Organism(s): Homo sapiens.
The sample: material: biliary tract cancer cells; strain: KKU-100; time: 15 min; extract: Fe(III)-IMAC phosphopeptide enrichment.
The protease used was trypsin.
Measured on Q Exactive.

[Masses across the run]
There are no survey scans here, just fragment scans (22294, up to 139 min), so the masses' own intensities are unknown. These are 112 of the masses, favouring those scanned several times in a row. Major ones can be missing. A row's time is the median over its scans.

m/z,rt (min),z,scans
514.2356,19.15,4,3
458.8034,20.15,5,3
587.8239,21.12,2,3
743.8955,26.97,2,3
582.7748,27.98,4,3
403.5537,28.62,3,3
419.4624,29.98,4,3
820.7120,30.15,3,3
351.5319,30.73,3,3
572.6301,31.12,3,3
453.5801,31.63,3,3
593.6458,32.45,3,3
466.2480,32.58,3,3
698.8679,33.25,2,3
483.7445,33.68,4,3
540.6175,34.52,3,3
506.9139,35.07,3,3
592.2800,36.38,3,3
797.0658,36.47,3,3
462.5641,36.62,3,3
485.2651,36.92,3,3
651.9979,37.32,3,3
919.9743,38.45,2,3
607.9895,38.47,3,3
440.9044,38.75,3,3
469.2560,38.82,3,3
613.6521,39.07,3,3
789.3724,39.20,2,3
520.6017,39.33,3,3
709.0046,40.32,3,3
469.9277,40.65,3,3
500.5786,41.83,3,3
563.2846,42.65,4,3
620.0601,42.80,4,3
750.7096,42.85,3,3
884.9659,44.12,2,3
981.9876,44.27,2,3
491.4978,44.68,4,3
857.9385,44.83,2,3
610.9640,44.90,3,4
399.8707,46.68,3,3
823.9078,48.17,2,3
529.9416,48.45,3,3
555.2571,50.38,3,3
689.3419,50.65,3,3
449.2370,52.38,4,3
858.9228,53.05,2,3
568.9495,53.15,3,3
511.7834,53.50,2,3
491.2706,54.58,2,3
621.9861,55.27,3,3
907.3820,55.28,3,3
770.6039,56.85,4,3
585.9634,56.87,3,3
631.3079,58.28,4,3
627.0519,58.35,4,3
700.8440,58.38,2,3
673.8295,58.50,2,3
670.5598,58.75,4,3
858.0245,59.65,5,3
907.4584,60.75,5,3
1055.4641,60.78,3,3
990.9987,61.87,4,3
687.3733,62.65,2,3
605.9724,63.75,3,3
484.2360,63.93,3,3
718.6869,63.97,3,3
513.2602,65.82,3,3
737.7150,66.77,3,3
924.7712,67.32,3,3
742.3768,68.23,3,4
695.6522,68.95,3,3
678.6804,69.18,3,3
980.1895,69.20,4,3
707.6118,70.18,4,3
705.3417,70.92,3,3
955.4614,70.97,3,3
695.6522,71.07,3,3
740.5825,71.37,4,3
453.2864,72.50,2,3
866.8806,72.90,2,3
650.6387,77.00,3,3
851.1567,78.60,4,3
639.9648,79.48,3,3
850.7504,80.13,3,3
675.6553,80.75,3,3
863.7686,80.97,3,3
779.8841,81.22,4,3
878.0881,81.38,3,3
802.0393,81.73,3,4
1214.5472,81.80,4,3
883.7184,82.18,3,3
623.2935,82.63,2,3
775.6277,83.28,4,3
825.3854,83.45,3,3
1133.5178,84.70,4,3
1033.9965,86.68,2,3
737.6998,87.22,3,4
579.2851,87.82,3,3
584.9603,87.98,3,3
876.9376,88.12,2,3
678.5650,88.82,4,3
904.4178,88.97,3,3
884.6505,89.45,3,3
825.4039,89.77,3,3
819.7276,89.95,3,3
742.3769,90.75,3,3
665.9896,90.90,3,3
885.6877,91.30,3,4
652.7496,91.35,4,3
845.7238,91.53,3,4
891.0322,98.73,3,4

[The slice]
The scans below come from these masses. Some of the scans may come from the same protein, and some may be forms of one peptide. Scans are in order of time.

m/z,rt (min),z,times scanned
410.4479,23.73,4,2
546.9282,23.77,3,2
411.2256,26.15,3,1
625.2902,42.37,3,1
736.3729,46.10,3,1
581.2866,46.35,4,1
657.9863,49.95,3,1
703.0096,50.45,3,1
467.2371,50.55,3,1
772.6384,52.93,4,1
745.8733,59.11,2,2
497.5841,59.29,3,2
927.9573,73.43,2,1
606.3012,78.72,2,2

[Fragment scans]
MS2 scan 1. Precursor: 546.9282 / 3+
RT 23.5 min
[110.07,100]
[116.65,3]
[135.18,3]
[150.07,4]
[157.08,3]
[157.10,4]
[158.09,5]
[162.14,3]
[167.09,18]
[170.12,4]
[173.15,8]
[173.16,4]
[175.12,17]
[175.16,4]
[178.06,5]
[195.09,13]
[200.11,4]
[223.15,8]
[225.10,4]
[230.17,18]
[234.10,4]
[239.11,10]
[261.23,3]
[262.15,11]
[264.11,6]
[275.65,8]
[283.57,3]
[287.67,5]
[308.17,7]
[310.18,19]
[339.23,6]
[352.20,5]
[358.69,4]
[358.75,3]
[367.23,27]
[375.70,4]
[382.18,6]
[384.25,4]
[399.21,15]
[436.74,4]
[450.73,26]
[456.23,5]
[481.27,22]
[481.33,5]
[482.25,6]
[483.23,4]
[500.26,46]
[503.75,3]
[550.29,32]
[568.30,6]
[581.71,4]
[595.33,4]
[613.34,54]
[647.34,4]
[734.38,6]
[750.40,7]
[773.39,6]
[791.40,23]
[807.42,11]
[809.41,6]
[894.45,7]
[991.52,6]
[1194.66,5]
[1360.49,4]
Putative peptide: [TMT6plex]-HNS[Phospho]PSGHLTHSR
ID confidence: 98%
From: Testis-expressed protein 2 (TEX2, Q8IWB9)
Peak annotations:
  175.12 y_1
  262.15 y_2
  399.21 y_3
  200.11 y_3++
  500.26 y_4
  613.34 y_5
  750.40 y_6
  375.70 y_6++
  807.42 y_7
  894.45 y_8
  367.23 b_1
  481.27 b_2
  158.09 y_1-NH3
  382.18 y_3-NH3
  482.25 y_4-H2O
  483.23 y_4-NH3
  595.33 y_5-H2O
  550.29 b_3-H3PO4
  275.65 b_3-H3PO4++
  647.34 b_4-H3PO4
  734.38 b_5-H3PO4
  791.40 b_6-H3PO4
  339.23 a_1
  167.09 internal GH-CO
  195.09 internal GH
  225.10 internal HS
  239.11 internal TH
  308.17 internal GHL
  352.20 internal HLT
  110.07 imm. H
  230.17 tag ion

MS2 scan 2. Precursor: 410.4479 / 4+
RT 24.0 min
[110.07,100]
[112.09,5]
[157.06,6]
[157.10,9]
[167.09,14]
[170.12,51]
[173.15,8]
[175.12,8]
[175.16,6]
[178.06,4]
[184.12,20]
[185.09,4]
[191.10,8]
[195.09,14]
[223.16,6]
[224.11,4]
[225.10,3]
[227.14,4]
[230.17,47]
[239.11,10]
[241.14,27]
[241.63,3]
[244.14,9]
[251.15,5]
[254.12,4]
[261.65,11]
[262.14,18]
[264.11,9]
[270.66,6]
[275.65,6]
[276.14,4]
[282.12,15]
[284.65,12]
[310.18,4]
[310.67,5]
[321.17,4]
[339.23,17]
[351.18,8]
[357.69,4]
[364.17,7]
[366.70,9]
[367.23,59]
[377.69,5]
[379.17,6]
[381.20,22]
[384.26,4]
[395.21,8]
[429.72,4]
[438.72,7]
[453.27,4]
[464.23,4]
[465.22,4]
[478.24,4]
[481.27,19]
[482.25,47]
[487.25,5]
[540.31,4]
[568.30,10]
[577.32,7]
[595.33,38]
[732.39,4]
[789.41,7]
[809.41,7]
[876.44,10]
Same neutral mass as scan 1, at another charge and at about the same time. A modification may sit on another residue here, which would move the fragments between the two sites. Recurring here: scan 1's b_1, b_2 and y_1.
Putative peptide: [TMT6plex]-HNSPSGHLTHS[Phospho]R
ID confidence: 99%
From: Testis-expressed protein 2 (TEX2, Q8IWB9)
Peak annotations:
  175.12 y_1
  367.23 b_1
  184.12 b_1++
  481.27 b_2
  241.14 b_2++
  568.30 b_3
  284.65 b_3++
  809.41 b_6
  244.14 y_2-H3PO4
  381.20 y_3-H3PO4
  191.10 y_3-H3PO4++
  482.25 y_4-H3PO4
  241.63 y_4-H3PO4++
  595.33 y_5-H3PO4
  732.39 y_6-H3PO4
  366.70 y_6-H3PO4++
  789.41 y_7-H3PO4
  395.21 y_7-H3PO4++
  876.44 y_8-H3PO4
  438.72 y_8-H3PO4++
  487.25 y_9-H3PO4++
  275.65 b_3-H2O++
  276.14 b_3-NH3++
  339.23 a_1
  453.27 a_2
  540.31 a_3
  157.10 internal SP-CO
  167.09 internal GH-CO
  185.09 internal SP
  195.09 internal GH
  223.16 internal HL-CO
  239.11 internal TH
  251.15 internal HL
  264.11 internal SGH-H2O
  282.12 internal SGH
  379.17 internal PSGH
  110.07 imm. H
  112.09 imm. R-NH3
  230.17 tag ion

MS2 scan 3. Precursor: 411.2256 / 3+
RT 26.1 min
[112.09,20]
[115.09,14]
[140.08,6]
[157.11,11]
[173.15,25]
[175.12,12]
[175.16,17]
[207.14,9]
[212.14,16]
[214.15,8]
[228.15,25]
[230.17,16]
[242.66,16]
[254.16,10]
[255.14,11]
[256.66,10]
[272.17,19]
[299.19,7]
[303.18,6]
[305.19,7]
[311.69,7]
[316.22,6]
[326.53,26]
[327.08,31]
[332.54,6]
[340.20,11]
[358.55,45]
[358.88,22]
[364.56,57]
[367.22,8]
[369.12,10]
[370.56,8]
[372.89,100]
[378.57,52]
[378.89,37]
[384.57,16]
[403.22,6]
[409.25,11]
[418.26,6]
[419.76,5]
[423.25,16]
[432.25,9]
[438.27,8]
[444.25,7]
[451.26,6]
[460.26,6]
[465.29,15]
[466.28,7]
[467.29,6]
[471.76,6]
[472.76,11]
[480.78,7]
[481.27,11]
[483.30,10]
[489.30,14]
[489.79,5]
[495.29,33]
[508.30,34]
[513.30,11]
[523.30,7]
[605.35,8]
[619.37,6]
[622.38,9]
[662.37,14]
Putative peptide: [TMT6plex]-S[Phospho]RGPPRPR
ID confidence: 99%
From: Y-box-binding protein 3 (YBX3, P16989)
Peak annotations:
  175.12 y_1
  272.17 y_2
  622.38 y_5
  311.69 y_5++
  340.20 y_6++
  418.26 y_7++
  157.11 y_1-H2O
  254.16 y_2-H2O
  255.14 y_2-NH3
  508.30 y_4-NH3
  605.35 y_5-NH3
  303.18 y_5-NH3++
  662.37 y_6-NH3
  228.15 b_2-H3PO4++
  256.66 b_3-H3PO4++
  305.19 b_4-H3PO4++
  378.57 parent-H3PO4+++
  112.09 imm. R-NH3
  230.17 tag ion

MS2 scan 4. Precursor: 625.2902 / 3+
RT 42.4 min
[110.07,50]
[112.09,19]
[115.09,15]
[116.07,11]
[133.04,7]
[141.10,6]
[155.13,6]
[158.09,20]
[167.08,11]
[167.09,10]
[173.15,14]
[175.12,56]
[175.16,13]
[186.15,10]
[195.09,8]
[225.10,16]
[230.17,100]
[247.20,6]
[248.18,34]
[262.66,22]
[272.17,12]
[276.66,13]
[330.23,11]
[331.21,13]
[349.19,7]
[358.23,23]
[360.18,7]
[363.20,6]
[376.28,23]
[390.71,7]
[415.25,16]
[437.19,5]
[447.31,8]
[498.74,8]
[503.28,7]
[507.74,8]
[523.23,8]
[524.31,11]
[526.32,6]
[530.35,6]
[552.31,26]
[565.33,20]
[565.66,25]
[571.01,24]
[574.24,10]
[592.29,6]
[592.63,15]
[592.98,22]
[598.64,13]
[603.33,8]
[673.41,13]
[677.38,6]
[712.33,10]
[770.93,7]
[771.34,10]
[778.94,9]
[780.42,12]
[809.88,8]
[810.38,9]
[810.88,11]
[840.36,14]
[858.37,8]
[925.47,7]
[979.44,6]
Putative peptide: [TMT6plex]-QGHLDRS[Phospho]FTC[Carbamidomethyl]STR
ID confidence: 95%
From: Sentrin-specific protease 1 (SENP1, Q9P0U3)
Peak annotations:
  175.12 y_1
  363.20 y_3
  523.23 y_4
  771.34 y_6
  358.23 b_1
  415.25 b_2
  552.31 b_3
  276.66 b_3++
  780.42 b_5
  390.71 b_5++
  158.09 y_1-NH3
  840.36 y_7-H3PO4
  498.74 y_8-H3PO4++
  503.28 b_7-H3PO4++
  330.23 a_1
  524.31 a_3
  592.63 parent-H3PO4+++
  110.07 imm. H
  112.09 imm. R-NH3
  133.04 imm. C(cam)
  230.17 tag ion

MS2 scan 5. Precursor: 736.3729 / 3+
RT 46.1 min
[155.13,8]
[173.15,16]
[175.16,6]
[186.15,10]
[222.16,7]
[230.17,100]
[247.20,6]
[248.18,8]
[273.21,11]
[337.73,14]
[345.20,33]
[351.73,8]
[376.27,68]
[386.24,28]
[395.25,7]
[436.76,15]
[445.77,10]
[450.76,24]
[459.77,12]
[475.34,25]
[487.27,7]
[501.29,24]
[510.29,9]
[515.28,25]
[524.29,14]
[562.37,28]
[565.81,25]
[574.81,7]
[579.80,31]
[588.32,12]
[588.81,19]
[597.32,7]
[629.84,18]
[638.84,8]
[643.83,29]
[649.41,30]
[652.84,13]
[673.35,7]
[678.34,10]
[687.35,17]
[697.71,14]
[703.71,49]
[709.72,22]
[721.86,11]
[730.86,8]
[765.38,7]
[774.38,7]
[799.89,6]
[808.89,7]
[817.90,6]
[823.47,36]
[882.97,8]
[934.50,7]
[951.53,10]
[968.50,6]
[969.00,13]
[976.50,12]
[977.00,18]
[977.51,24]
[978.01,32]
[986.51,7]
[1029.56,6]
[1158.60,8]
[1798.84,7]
Putative peptide: [TMT6plex]-DK[TMT6plex]S[Phospho]EEEQSSSSVK[TMT6plex]
ID confidence: 99%
From: Heterogeneous nuclear ribonucleoproteins C1/C2 (HNRNPC, P07910)
Peak annotations:
  376.27 y_1
  475.34 y_2
  562.37 y_3
  649.41 y_4
  823.47 y_6
  951.53 y_7
  345.20 b_1
  351.73 b_2++
  934.50 y_7-NH3
  882.97 y_12-H3PO4++
  386.24 b_3-H3PO4++
  450.76 b_4-H3PO4++
  1029.56 b_5-H3PO4
  515.28 b_5-H3PO4++
  1158.60 b_6-H3PO4
  579.80 b_6-H3PO4++
  643.83 b_7-H3PO4++
  687.35 b_8-H3PO4++
  730.86 b_9-H3PO4++
  774.38 b_10-H3PO4++
  817.90 b_11-H3PO4++
  703.71 parent-H3PO4+++
  230.17 tag ion

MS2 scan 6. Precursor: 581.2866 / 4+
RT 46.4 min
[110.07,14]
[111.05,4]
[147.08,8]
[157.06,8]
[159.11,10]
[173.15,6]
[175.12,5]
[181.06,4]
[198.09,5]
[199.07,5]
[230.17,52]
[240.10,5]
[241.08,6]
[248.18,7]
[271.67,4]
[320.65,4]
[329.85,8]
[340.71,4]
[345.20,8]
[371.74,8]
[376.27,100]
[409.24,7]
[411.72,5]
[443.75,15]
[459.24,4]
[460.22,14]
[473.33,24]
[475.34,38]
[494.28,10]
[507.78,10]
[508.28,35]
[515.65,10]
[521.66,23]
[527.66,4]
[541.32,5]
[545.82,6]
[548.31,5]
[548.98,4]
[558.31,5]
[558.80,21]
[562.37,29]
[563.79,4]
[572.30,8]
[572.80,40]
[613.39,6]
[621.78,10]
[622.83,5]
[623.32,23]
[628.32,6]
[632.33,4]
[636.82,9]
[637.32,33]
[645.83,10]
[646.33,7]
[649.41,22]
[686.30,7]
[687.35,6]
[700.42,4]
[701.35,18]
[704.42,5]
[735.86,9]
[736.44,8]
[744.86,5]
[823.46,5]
Against scan 5, the neutral mass is about 115.02 Da heavier. Recurring here: that scan's y_1, y_2, y_3 and y_4. Shifted by that mass, divided by the ion's charge: that scan's b_1 to 460.22 (b_2 here), b_2++ to 409.24 (b_3++ here).
Putative peptide: [TMT6plex]-N[Deamidated]DK[TMT6plex]SEEEQS[Phospho]SSSVK[TMT6plex]
ID confidence: 70%
Other contenders: [TMT6plex]-NDK[TMT6plex]S[Phospho]EEEQSSSSVK[TMT6plex] via the M+1 peak, probability 10%; something unlisted, probability 20%
From: Heterogeneous nuclear ribonucleoproteins C1/C2 (HNRNPC, P07910), if the peptide is right
Peak annotations (best match):
  376.27 y_1
  475.34 y_2
  562.37 y_3
  649.41 y_4
  736.44 y_5
  345.20 b_1
  460.22 b_2
  409.24 b_3++
  646.33 b_7++
  443.75 b_4-H2O++
  508.28 b_5-H2O++
  572.80 b_6-H2O++
  637.32 b_7-H2O++
  701.35 b_8-H2O++
  744.86 b_9-H3PO4++
  230.17 tag ion

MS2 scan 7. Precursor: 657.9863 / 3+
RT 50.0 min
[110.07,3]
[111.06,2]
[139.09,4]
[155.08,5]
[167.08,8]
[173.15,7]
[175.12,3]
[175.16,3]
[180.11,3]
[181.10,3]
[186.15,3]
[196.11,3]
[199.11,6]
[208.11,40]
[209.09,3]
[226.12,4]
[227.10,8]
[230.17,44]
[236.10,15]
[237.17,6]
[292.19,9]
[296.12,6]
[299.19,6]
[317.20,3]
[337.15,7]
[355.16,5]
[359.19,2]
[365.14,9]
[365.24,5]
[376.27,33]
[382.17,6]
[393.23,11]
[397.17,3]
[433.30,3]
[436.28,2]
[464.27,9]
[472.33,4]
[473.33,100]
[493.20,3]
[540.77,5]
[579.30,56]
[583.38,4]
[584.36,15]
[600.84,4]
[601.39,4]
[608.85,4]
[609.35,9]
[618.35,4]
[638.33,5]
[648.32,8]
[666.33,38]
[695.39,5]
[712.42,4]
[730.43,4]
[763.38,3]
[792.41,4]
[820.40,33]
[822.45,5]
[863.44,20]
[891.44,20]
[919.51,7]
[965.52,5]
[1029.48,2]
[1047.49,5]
Putative peptide: [TMT6plex]-YADSPGASS[Phospho]PEQPK[TMT6plex]
ID confidence: 80%
Other contenders: [TMT6plex]-YADSPGAS[Phospho]SPEQPK[TMT6plex], probability 15%
From: ETS-related transcription factor Elf-1 (ELF1, P32519)
Peak annotations (best match):
  376.27 y_1
  473.33 y_2
  237.17 y_2++
  601.39 y_3
  730.43 y_4
  393.23 b_1
  464.27 b_2
  579.30 b_3
  666.33 b_4
  763.38 b_5
  820.40 b_6
  891.44 b_7
  583.38 y_3-H2O
  584.36 y_3-NH3
  712.42 y_4-H2O
  648.32 b_4-H2O
  1047.49 b_9-H3PO4
  365.24 a_1
  436.28 a_2
  638.33 a_4
  792.41 a_6
  863.44 a_7
  155.08 internal PG
  199.11 internal PE-CO
  209.09 internal PE-H2O
  226.12 internal QP
  227.10 internal PE
  337.15 internal PEQ-H2O
  355.16 internal PEQ
  230.17 tag ion

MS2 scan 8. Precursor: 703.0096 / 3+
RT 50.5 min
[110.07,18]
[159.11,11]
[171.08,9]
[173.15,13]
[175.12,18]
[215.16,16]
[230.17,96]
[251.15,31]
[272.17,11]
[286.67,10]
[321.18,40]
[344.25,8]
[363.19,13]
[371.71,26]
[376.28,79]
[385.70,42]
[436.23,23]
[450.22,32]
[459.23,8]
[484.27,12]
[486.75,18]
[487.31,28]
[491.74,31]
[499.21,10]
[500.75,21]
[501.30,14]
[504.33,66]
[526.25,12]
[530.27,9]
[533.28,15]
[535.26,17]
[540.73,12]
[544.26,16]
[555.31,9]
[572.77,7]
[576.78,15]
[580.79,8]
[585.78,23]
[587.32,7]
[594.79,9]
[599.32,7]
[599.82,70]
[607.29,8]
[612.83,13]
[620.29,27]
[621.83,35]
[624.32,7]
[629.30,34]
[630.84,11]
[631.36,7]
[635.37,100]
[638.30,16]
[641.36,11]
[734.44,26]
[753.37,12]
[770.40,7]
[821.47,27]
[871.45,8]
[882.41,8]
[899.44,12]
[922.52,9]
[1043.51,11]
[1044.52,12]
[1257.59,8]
Putative peptide: [TMT6plex]-RDAS[Phospho]EETSTSVMQK[TMT6plex]
ID confidence: 99%
From: Nonsense-mediated mRNA decay factor SMG9 (SMG9, Q9H0W8)
Peak annotations:
  376.28 y_1
  504.33 y_2
  635.37 y_3
  734.44 y_4
  821.47 y_5
  922.52 y_6
  501.30 b_2
  251.15 b_2++
  286.67 b_3++
  499.21 b_6++
  487.31 y_2-NH3
  484.27 b_2-NH3
  555.31 b_3-NH3
  641.36 b_4-H3PO4
  321.18 b_4-H3PO4++
  770.40 b_5-H3PO4
  385.70 b_5-H3PO4++
  899.44 b_6-H3PO4
  450.22 b_6-H3PO4++
  500.75 b_7-H3PO4++
  540.73 b_7-H2O++
  544.26 b_8-H3PO4++
  594.79 b_9-H3PO4++
  638.30 b_10-H3PO4++
  230.17 tag ion

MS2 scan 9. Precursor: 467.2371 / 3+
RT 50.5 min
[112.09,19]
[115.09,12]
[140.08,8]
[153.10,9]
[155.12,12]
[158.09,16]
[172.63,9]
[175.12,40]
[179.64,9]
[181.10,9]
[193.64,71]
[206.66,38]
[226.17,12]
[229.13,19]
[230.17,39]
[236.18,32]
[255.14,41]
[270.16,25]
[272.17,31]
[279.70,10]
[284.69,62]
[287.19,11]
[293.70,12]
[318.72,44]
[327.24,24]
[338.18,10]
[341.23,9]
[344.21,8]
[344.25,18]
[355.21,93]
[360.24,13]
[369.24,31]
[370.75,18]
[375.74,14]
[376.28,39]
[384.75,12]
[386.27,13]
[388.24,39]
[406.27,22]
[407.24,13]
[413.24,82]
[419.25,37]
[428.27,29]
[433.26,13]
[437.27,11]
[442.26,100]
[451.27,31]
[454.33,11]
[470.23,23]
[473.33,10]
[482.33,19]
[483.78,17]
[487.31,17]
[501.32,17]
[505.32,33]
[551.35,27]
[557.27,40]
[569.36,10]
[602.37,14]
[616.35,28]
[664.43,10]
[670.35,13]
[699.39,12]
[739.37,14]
Putative peptide: [TMT6plex]-RISLS[Phospho]DM[Oxidation]PR
ID confidence: 50%
Other contenders: [TMT6plex]-RIS[Phospho]LSDM[Oxidation]PR, probability 50%
From: MYND-type zinc finger-containing chromatin reader ZMYND8 (ZMYND8, Q9ULU4)
Peak annotations (best match):
  175.12 y_1
  272.17 y_2
  386.27 b_1
  193.64 b_1++
  293.70 b_3++
  158.09 y_1-NH3
  255.14 y_2-NH3
  355.21 y_3-CH4SO
  470.23 y_4-CH4SO
  482.33 b_2-NH3
  569.36 b_3-NH3
  284.69 b_3-H2O++
  341.23 b_4-H2O++
  384.75 b_5-H3PO4++
  442.26 b_6-H3PO4++
  112.09 imm. R-NH3
  230.17 tag ion

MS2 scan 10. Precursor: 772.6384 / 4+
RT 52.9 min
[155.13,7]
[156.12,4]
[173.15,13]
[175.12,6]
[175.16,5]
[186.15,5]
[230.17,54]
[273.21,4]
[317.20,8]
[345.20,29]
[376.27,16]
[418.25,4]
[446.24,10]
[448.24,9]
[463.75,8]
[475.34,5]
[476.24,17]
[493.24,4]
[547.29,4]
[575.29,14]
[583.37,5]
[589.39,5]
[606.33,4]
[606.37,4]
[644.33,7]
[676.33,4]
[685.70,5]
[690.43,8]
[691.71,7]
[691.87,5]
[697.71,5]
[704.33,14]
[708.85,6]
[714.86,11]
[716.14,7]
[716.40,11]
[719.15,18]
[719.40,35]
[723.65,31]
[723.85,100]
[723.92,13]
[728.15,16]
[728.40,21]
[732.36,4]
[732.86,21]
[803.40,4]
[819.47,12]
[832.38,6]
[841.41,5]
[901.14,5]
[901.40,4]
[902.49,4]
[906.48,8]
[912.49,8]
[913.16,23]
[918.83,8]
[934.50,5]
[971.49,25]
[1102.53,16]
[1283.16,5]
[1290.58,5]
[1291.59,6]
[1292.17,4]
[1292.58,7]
Putative peptide: [TMT6plex]-SEEEQS[Phospho]SS[Phospho]SVK[TMT6plex]K[TMT6plex]DETNVK[TMT6plex]
ID confidence: 25%
Other contenders: [TMT6plex]-SEEEQS[Phospho]S[Phospho]SSVK[TMT6plex]K[TMT6plex]DETNVK[TMT6plex], probability 20%; [TMT6plex]-SEEEQS[Phospho]SSS[Phospho]VK[TMT6plex]K[TMT6plex]DETNVK[TMT6plex], probability 20%; [TMT6plex]-SEEEQSSS[Phospho]S[Phospho]VK[TMT6plex]K[TMT6plex]DETNVK[TMT6plex], probability 10%; something unlisted, probability 25%
From: Heterogeneous nuclear ribonucleoproteins C1/C2 (HNRNPC, P07910), if the peptide is right
Peak annotations (best match):
  376.27 y_1
  475.34 y_2
  589.39 y_3
  690.43 y_4
  819.47 y_5
  934.50 y_6
  583.37 y_9+++
  317.20 b_1
  446.24 b_2
  575.29 b_3
  704.33 b_4
  832.38 b_5
  901.40 b_6-H3PO4
  418.25 a_2
  547.29 a_3
  676.33 a_4
  230.17 tag ion

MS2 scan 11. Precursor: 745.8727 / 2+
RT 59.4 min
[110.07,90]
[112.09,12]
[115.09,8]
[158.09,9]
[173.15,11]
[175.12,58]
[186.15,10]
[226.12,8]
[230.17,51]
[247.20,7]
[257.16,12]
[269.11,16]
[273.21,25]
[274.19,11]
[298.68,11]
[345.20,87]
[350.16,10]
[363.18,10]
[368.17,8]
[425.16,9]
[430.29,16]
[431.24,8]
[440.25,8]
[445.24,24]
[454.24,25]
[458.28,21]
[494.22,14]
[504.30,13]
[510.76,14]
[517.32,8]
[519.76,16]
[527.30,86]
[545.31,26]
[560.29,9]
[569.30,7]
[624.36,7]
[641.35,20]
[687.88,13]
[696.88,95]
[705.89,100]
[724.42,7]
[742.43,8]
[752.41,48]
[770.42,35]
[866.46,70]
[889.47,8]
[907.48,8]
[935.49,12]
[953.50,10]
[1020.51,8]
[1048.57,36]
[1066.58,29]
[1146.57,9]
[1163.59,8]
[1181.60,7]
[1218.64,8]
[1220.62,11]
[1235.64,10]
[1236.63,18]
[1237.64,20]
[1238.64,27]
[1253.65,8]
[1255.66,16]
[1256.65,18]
Putative peptide: [TMT6plex]-DLS[Phospho]PQHMVVR
ID confidence: 99%
From: Histidine--tRNA ligase, mitochondrial (HARS2, P49590)
Peak annotations:
  175.12 y_1
  274.19 y_2
  504.30 y_4
  641.35 y_5
  866.46 y_7
  345.20 b_1
  458.28 b_2
  494.22 b_6++
  158.09 y_1-NH3
  257.16 y_2-NH3
  935.49 y_8-H3PO4
  1048.57 y_9-H3PO4
  527.30 b_3-H3PO4
  624.36 b_4-H3PO4
  752.41 b_5-H3PO4
  889.47 b_6-H3PO4
  445.24 b_6-H3PO4++
  1020.51 b_7-H3PO4
  510.76 b_7-H3PO4++
  560.29 b_8-H3PO4++
  1218.64 b_9-H3PO4
  430.29 a_2
  696.88 parent-H3PO4++
  226.12 internal PQ
  269.11 internal HM
  363.18 internal PQH
  368.17 internal HMV
  110.07 imm. H
  112.09 imm. R-NH3
  230.17 tag ion

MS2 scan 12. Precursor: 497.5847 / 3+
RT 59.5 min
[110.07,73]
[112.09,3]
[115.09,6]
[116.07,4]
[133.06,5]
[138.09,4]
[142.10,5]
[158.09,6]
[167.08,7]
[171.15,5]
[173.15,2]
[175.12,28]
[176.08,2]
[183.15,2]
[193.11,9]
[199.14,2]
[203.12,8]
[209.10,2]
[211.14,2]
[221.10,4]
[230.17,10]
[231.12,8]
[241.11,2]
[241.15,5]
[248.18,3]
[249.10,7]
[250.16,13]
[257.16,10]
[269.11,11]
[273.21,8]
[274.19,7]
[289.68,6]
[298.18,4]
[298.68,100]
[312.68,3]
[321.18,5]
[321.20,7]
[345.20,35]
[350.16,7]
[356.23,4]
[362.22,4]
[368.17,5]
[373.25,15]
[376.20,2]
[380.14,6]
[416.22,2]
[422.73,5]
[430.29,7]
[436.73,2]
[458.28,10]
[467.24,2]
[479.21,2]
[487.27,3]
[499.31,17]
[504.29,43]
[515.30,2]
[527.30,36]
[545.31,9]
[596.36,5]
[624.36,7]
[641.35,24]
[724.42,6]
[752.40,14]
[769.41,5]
Same neutral mass as scan 11, at another charge and at about the same time. Recurring here: that scan's b_1, b_2, y_1, y_2, y_4 and y_5.
Putative peptide: [TMT6plex]-DLS[Phospho]PQHMVVR
ID confidence: 99%
From: Histidine--tRNA ligase, mitochondrial (HARS2, P49590)
Peak annotations:
  175.12 y_1
  274.19 y_2
  373.25 y_3
  504.29 y_4
  641.35 y_5
  321.18 y_5++
  769.41 y_6
  345.20 b_1
  458.28 b_2
  158.09 y_1-NH3
  257.16 y_2-NH3
  356.23 y_3-NH3
  487.27 y_4-NH3
  527.30 b_3-H3PO4
  624.36 b_4-H3PO4
  430.29 a_2
  171.15 internal VV-CO
  199.14 internal VV
  203.12 internal MV-CO
  231.12 internal MV
  241.11 internal HM-CO
  269.11 internal HM
  368.17 internal HMV
  467.24 internal HMVV
  110.07 imm. H
  112.09 imm. R-NH3
  230.17 tag ion

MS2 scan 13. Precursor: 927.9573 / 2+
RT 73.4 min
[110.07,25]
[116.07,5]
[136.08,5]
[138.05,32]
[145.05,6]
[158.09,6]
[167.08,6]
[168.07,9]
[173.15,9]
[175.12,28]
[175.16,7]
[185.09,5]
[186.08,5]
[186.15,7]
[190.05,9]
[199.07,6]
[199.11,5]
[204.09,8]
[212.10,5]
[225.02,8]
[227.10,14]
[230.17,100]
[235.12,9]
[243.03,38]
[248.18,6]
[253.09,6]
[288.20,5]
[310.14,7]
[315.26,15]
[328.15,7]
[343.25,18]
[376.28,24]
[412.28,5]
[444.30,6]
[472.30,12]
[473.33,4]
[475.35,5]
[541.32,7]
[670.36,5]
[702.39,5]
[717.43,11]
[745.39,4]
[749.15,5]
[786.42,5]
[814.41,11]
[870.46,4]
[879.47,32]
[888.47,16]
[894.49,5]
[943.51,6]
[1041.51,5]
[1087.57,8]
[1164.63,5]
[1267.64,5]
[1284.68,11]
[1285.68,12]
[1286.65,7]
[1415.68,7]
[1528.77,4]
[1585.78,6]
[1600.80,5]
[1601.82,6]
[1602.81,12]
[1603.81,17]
Putative peptide: [TMT6plex]-LES[Phospho]EGSPETLTNLR
ID confidence: 65%
Other contenders: [TMT6plex]-LESEGS[Phospho]PETLTNLR, probability 35%
From: Very-long-chain (3R)-3-hydroxyacyl-CoA dehydratase 3 (HACD3, Q9P035)
Peak annotations (best match):
  175.12 y_1
  288.20 y_2
  717.43 y_6
  943.51 y_8
  1087.57 y_10
  343.25 b_1
  472.30 b_2
  158.09 y_1-NH3
  541.32 b_3-H3PO4
  670.36 b_4-H3PO4
  814.41 b_6-H3PO4
  315.26 a_1
  444.30 a_2
  230.17 tag ion

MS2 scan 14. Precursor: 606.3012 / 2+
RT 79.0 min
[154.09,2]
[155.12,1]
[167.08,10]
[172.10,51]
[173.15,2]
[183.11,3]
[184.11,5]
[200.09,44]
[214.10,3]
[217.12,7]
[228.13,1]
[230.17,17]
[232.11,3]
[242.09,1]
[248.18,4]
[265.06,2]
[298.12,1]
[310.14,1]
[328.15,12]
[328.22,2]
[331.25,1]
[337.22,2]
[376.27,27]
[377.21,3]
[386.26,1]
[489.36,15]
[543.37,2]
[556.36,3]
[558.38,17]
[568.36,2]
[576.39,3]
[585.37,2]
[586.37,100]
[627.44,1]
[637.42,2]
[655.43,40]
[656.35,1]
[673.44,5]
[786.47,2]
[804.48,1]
Putative peptide: [Acetyl]-M[Oxidation]PATPS[Phospho]LK[TMT6plex]
ID confidence: 75%
Other contenders: [Acetyl]-M[Oxidation]PAT[Phospho]PSLK[TMT6plex], probability 25%
From: E3 ubiquitin-protein ligase TRIM15 (TRIM15, Q9C019)
Peak annotations (best match):
  376.27 y_1
  489.36 y_2
  656.35 y_3
  377.21 y_4++
  558.38 y_3-H3PO4
  655.43 y_4-H3PO4
  328.22 y_4-H3PO4++
  230.17 tag ion

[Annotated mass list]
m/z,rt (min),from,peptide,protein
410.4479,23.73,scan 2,[TMT6plex]-HNSPSGHLTHS[Phospho]R,TEX2
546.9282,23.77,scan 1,[TMT6plex]-HNS[Phospho]PSGHLTHSR,TEX2
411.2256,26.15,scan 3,[TMT6plex]-S[Phospho]RGPPRPR,YBX3
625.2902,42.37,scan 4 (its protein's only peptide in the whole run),[TMT6plex]-QGHLDRS[Phospho]FTC[Carbamidomethyl]STR,SENP1 (rests on one peptide)
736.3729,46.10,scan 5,[TMT6plex]-DK[TMT6plex]S[Phospho]EEEQSSSSVK[TMT6plex],HNRNPC
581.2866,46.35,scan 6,[TMT6plex]-N[Deamidated]DK[TMT6plex]SEEEQS[Phospho]SSSVK[TMT6plex] (uncertain),"HNRNPC, if the peptide is right"
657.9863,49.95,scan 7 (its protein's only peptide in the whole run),[TMT6plex]-YADSPGASS[Phospho]PEQPK[TMT6plex] (site uncertain),ELF1 (rests on one peptide)
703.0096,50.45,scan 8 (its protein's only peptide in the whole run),[TMT6plex]-RDAS[Phospho]EETSTSVMQK[TMT6plex],SMG9 (rests on one peptide)
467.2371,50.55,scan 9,[TMT6plex]-RISLS[Phospho]DM[Oxidation]PR (site uncertain),ZMYND8
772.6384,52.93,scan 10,[TMT6plex]-SEEEQS[Phospho]SS[Phospho]SVK[TMT6plex]K[TMT6plex]DETNVK[TMT6plex] (only a guess),"HNRNPC, if the peptide is right"
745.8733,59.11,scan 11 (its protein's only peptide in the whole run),[TMT6plex]-DLS[Phospho]PQHMVVR,HARS2 (rests on one peptide)
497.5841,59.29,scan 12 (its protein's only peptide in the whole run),[TMT6plex]-DLS[Phospho]PQHMVVR,HARS2 (rests on one peptide)
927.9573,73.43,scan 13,[TMT6plex]-LES[Phospho]EGSPETLTNLR (site uncertain),HACD3
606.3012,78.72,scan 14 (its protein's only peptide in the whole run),[Acetyl]-M[Oxidation]PATPS[Phospho]LK[TMT6plex] (site uncertain),TRIM15 (rests on one peptide)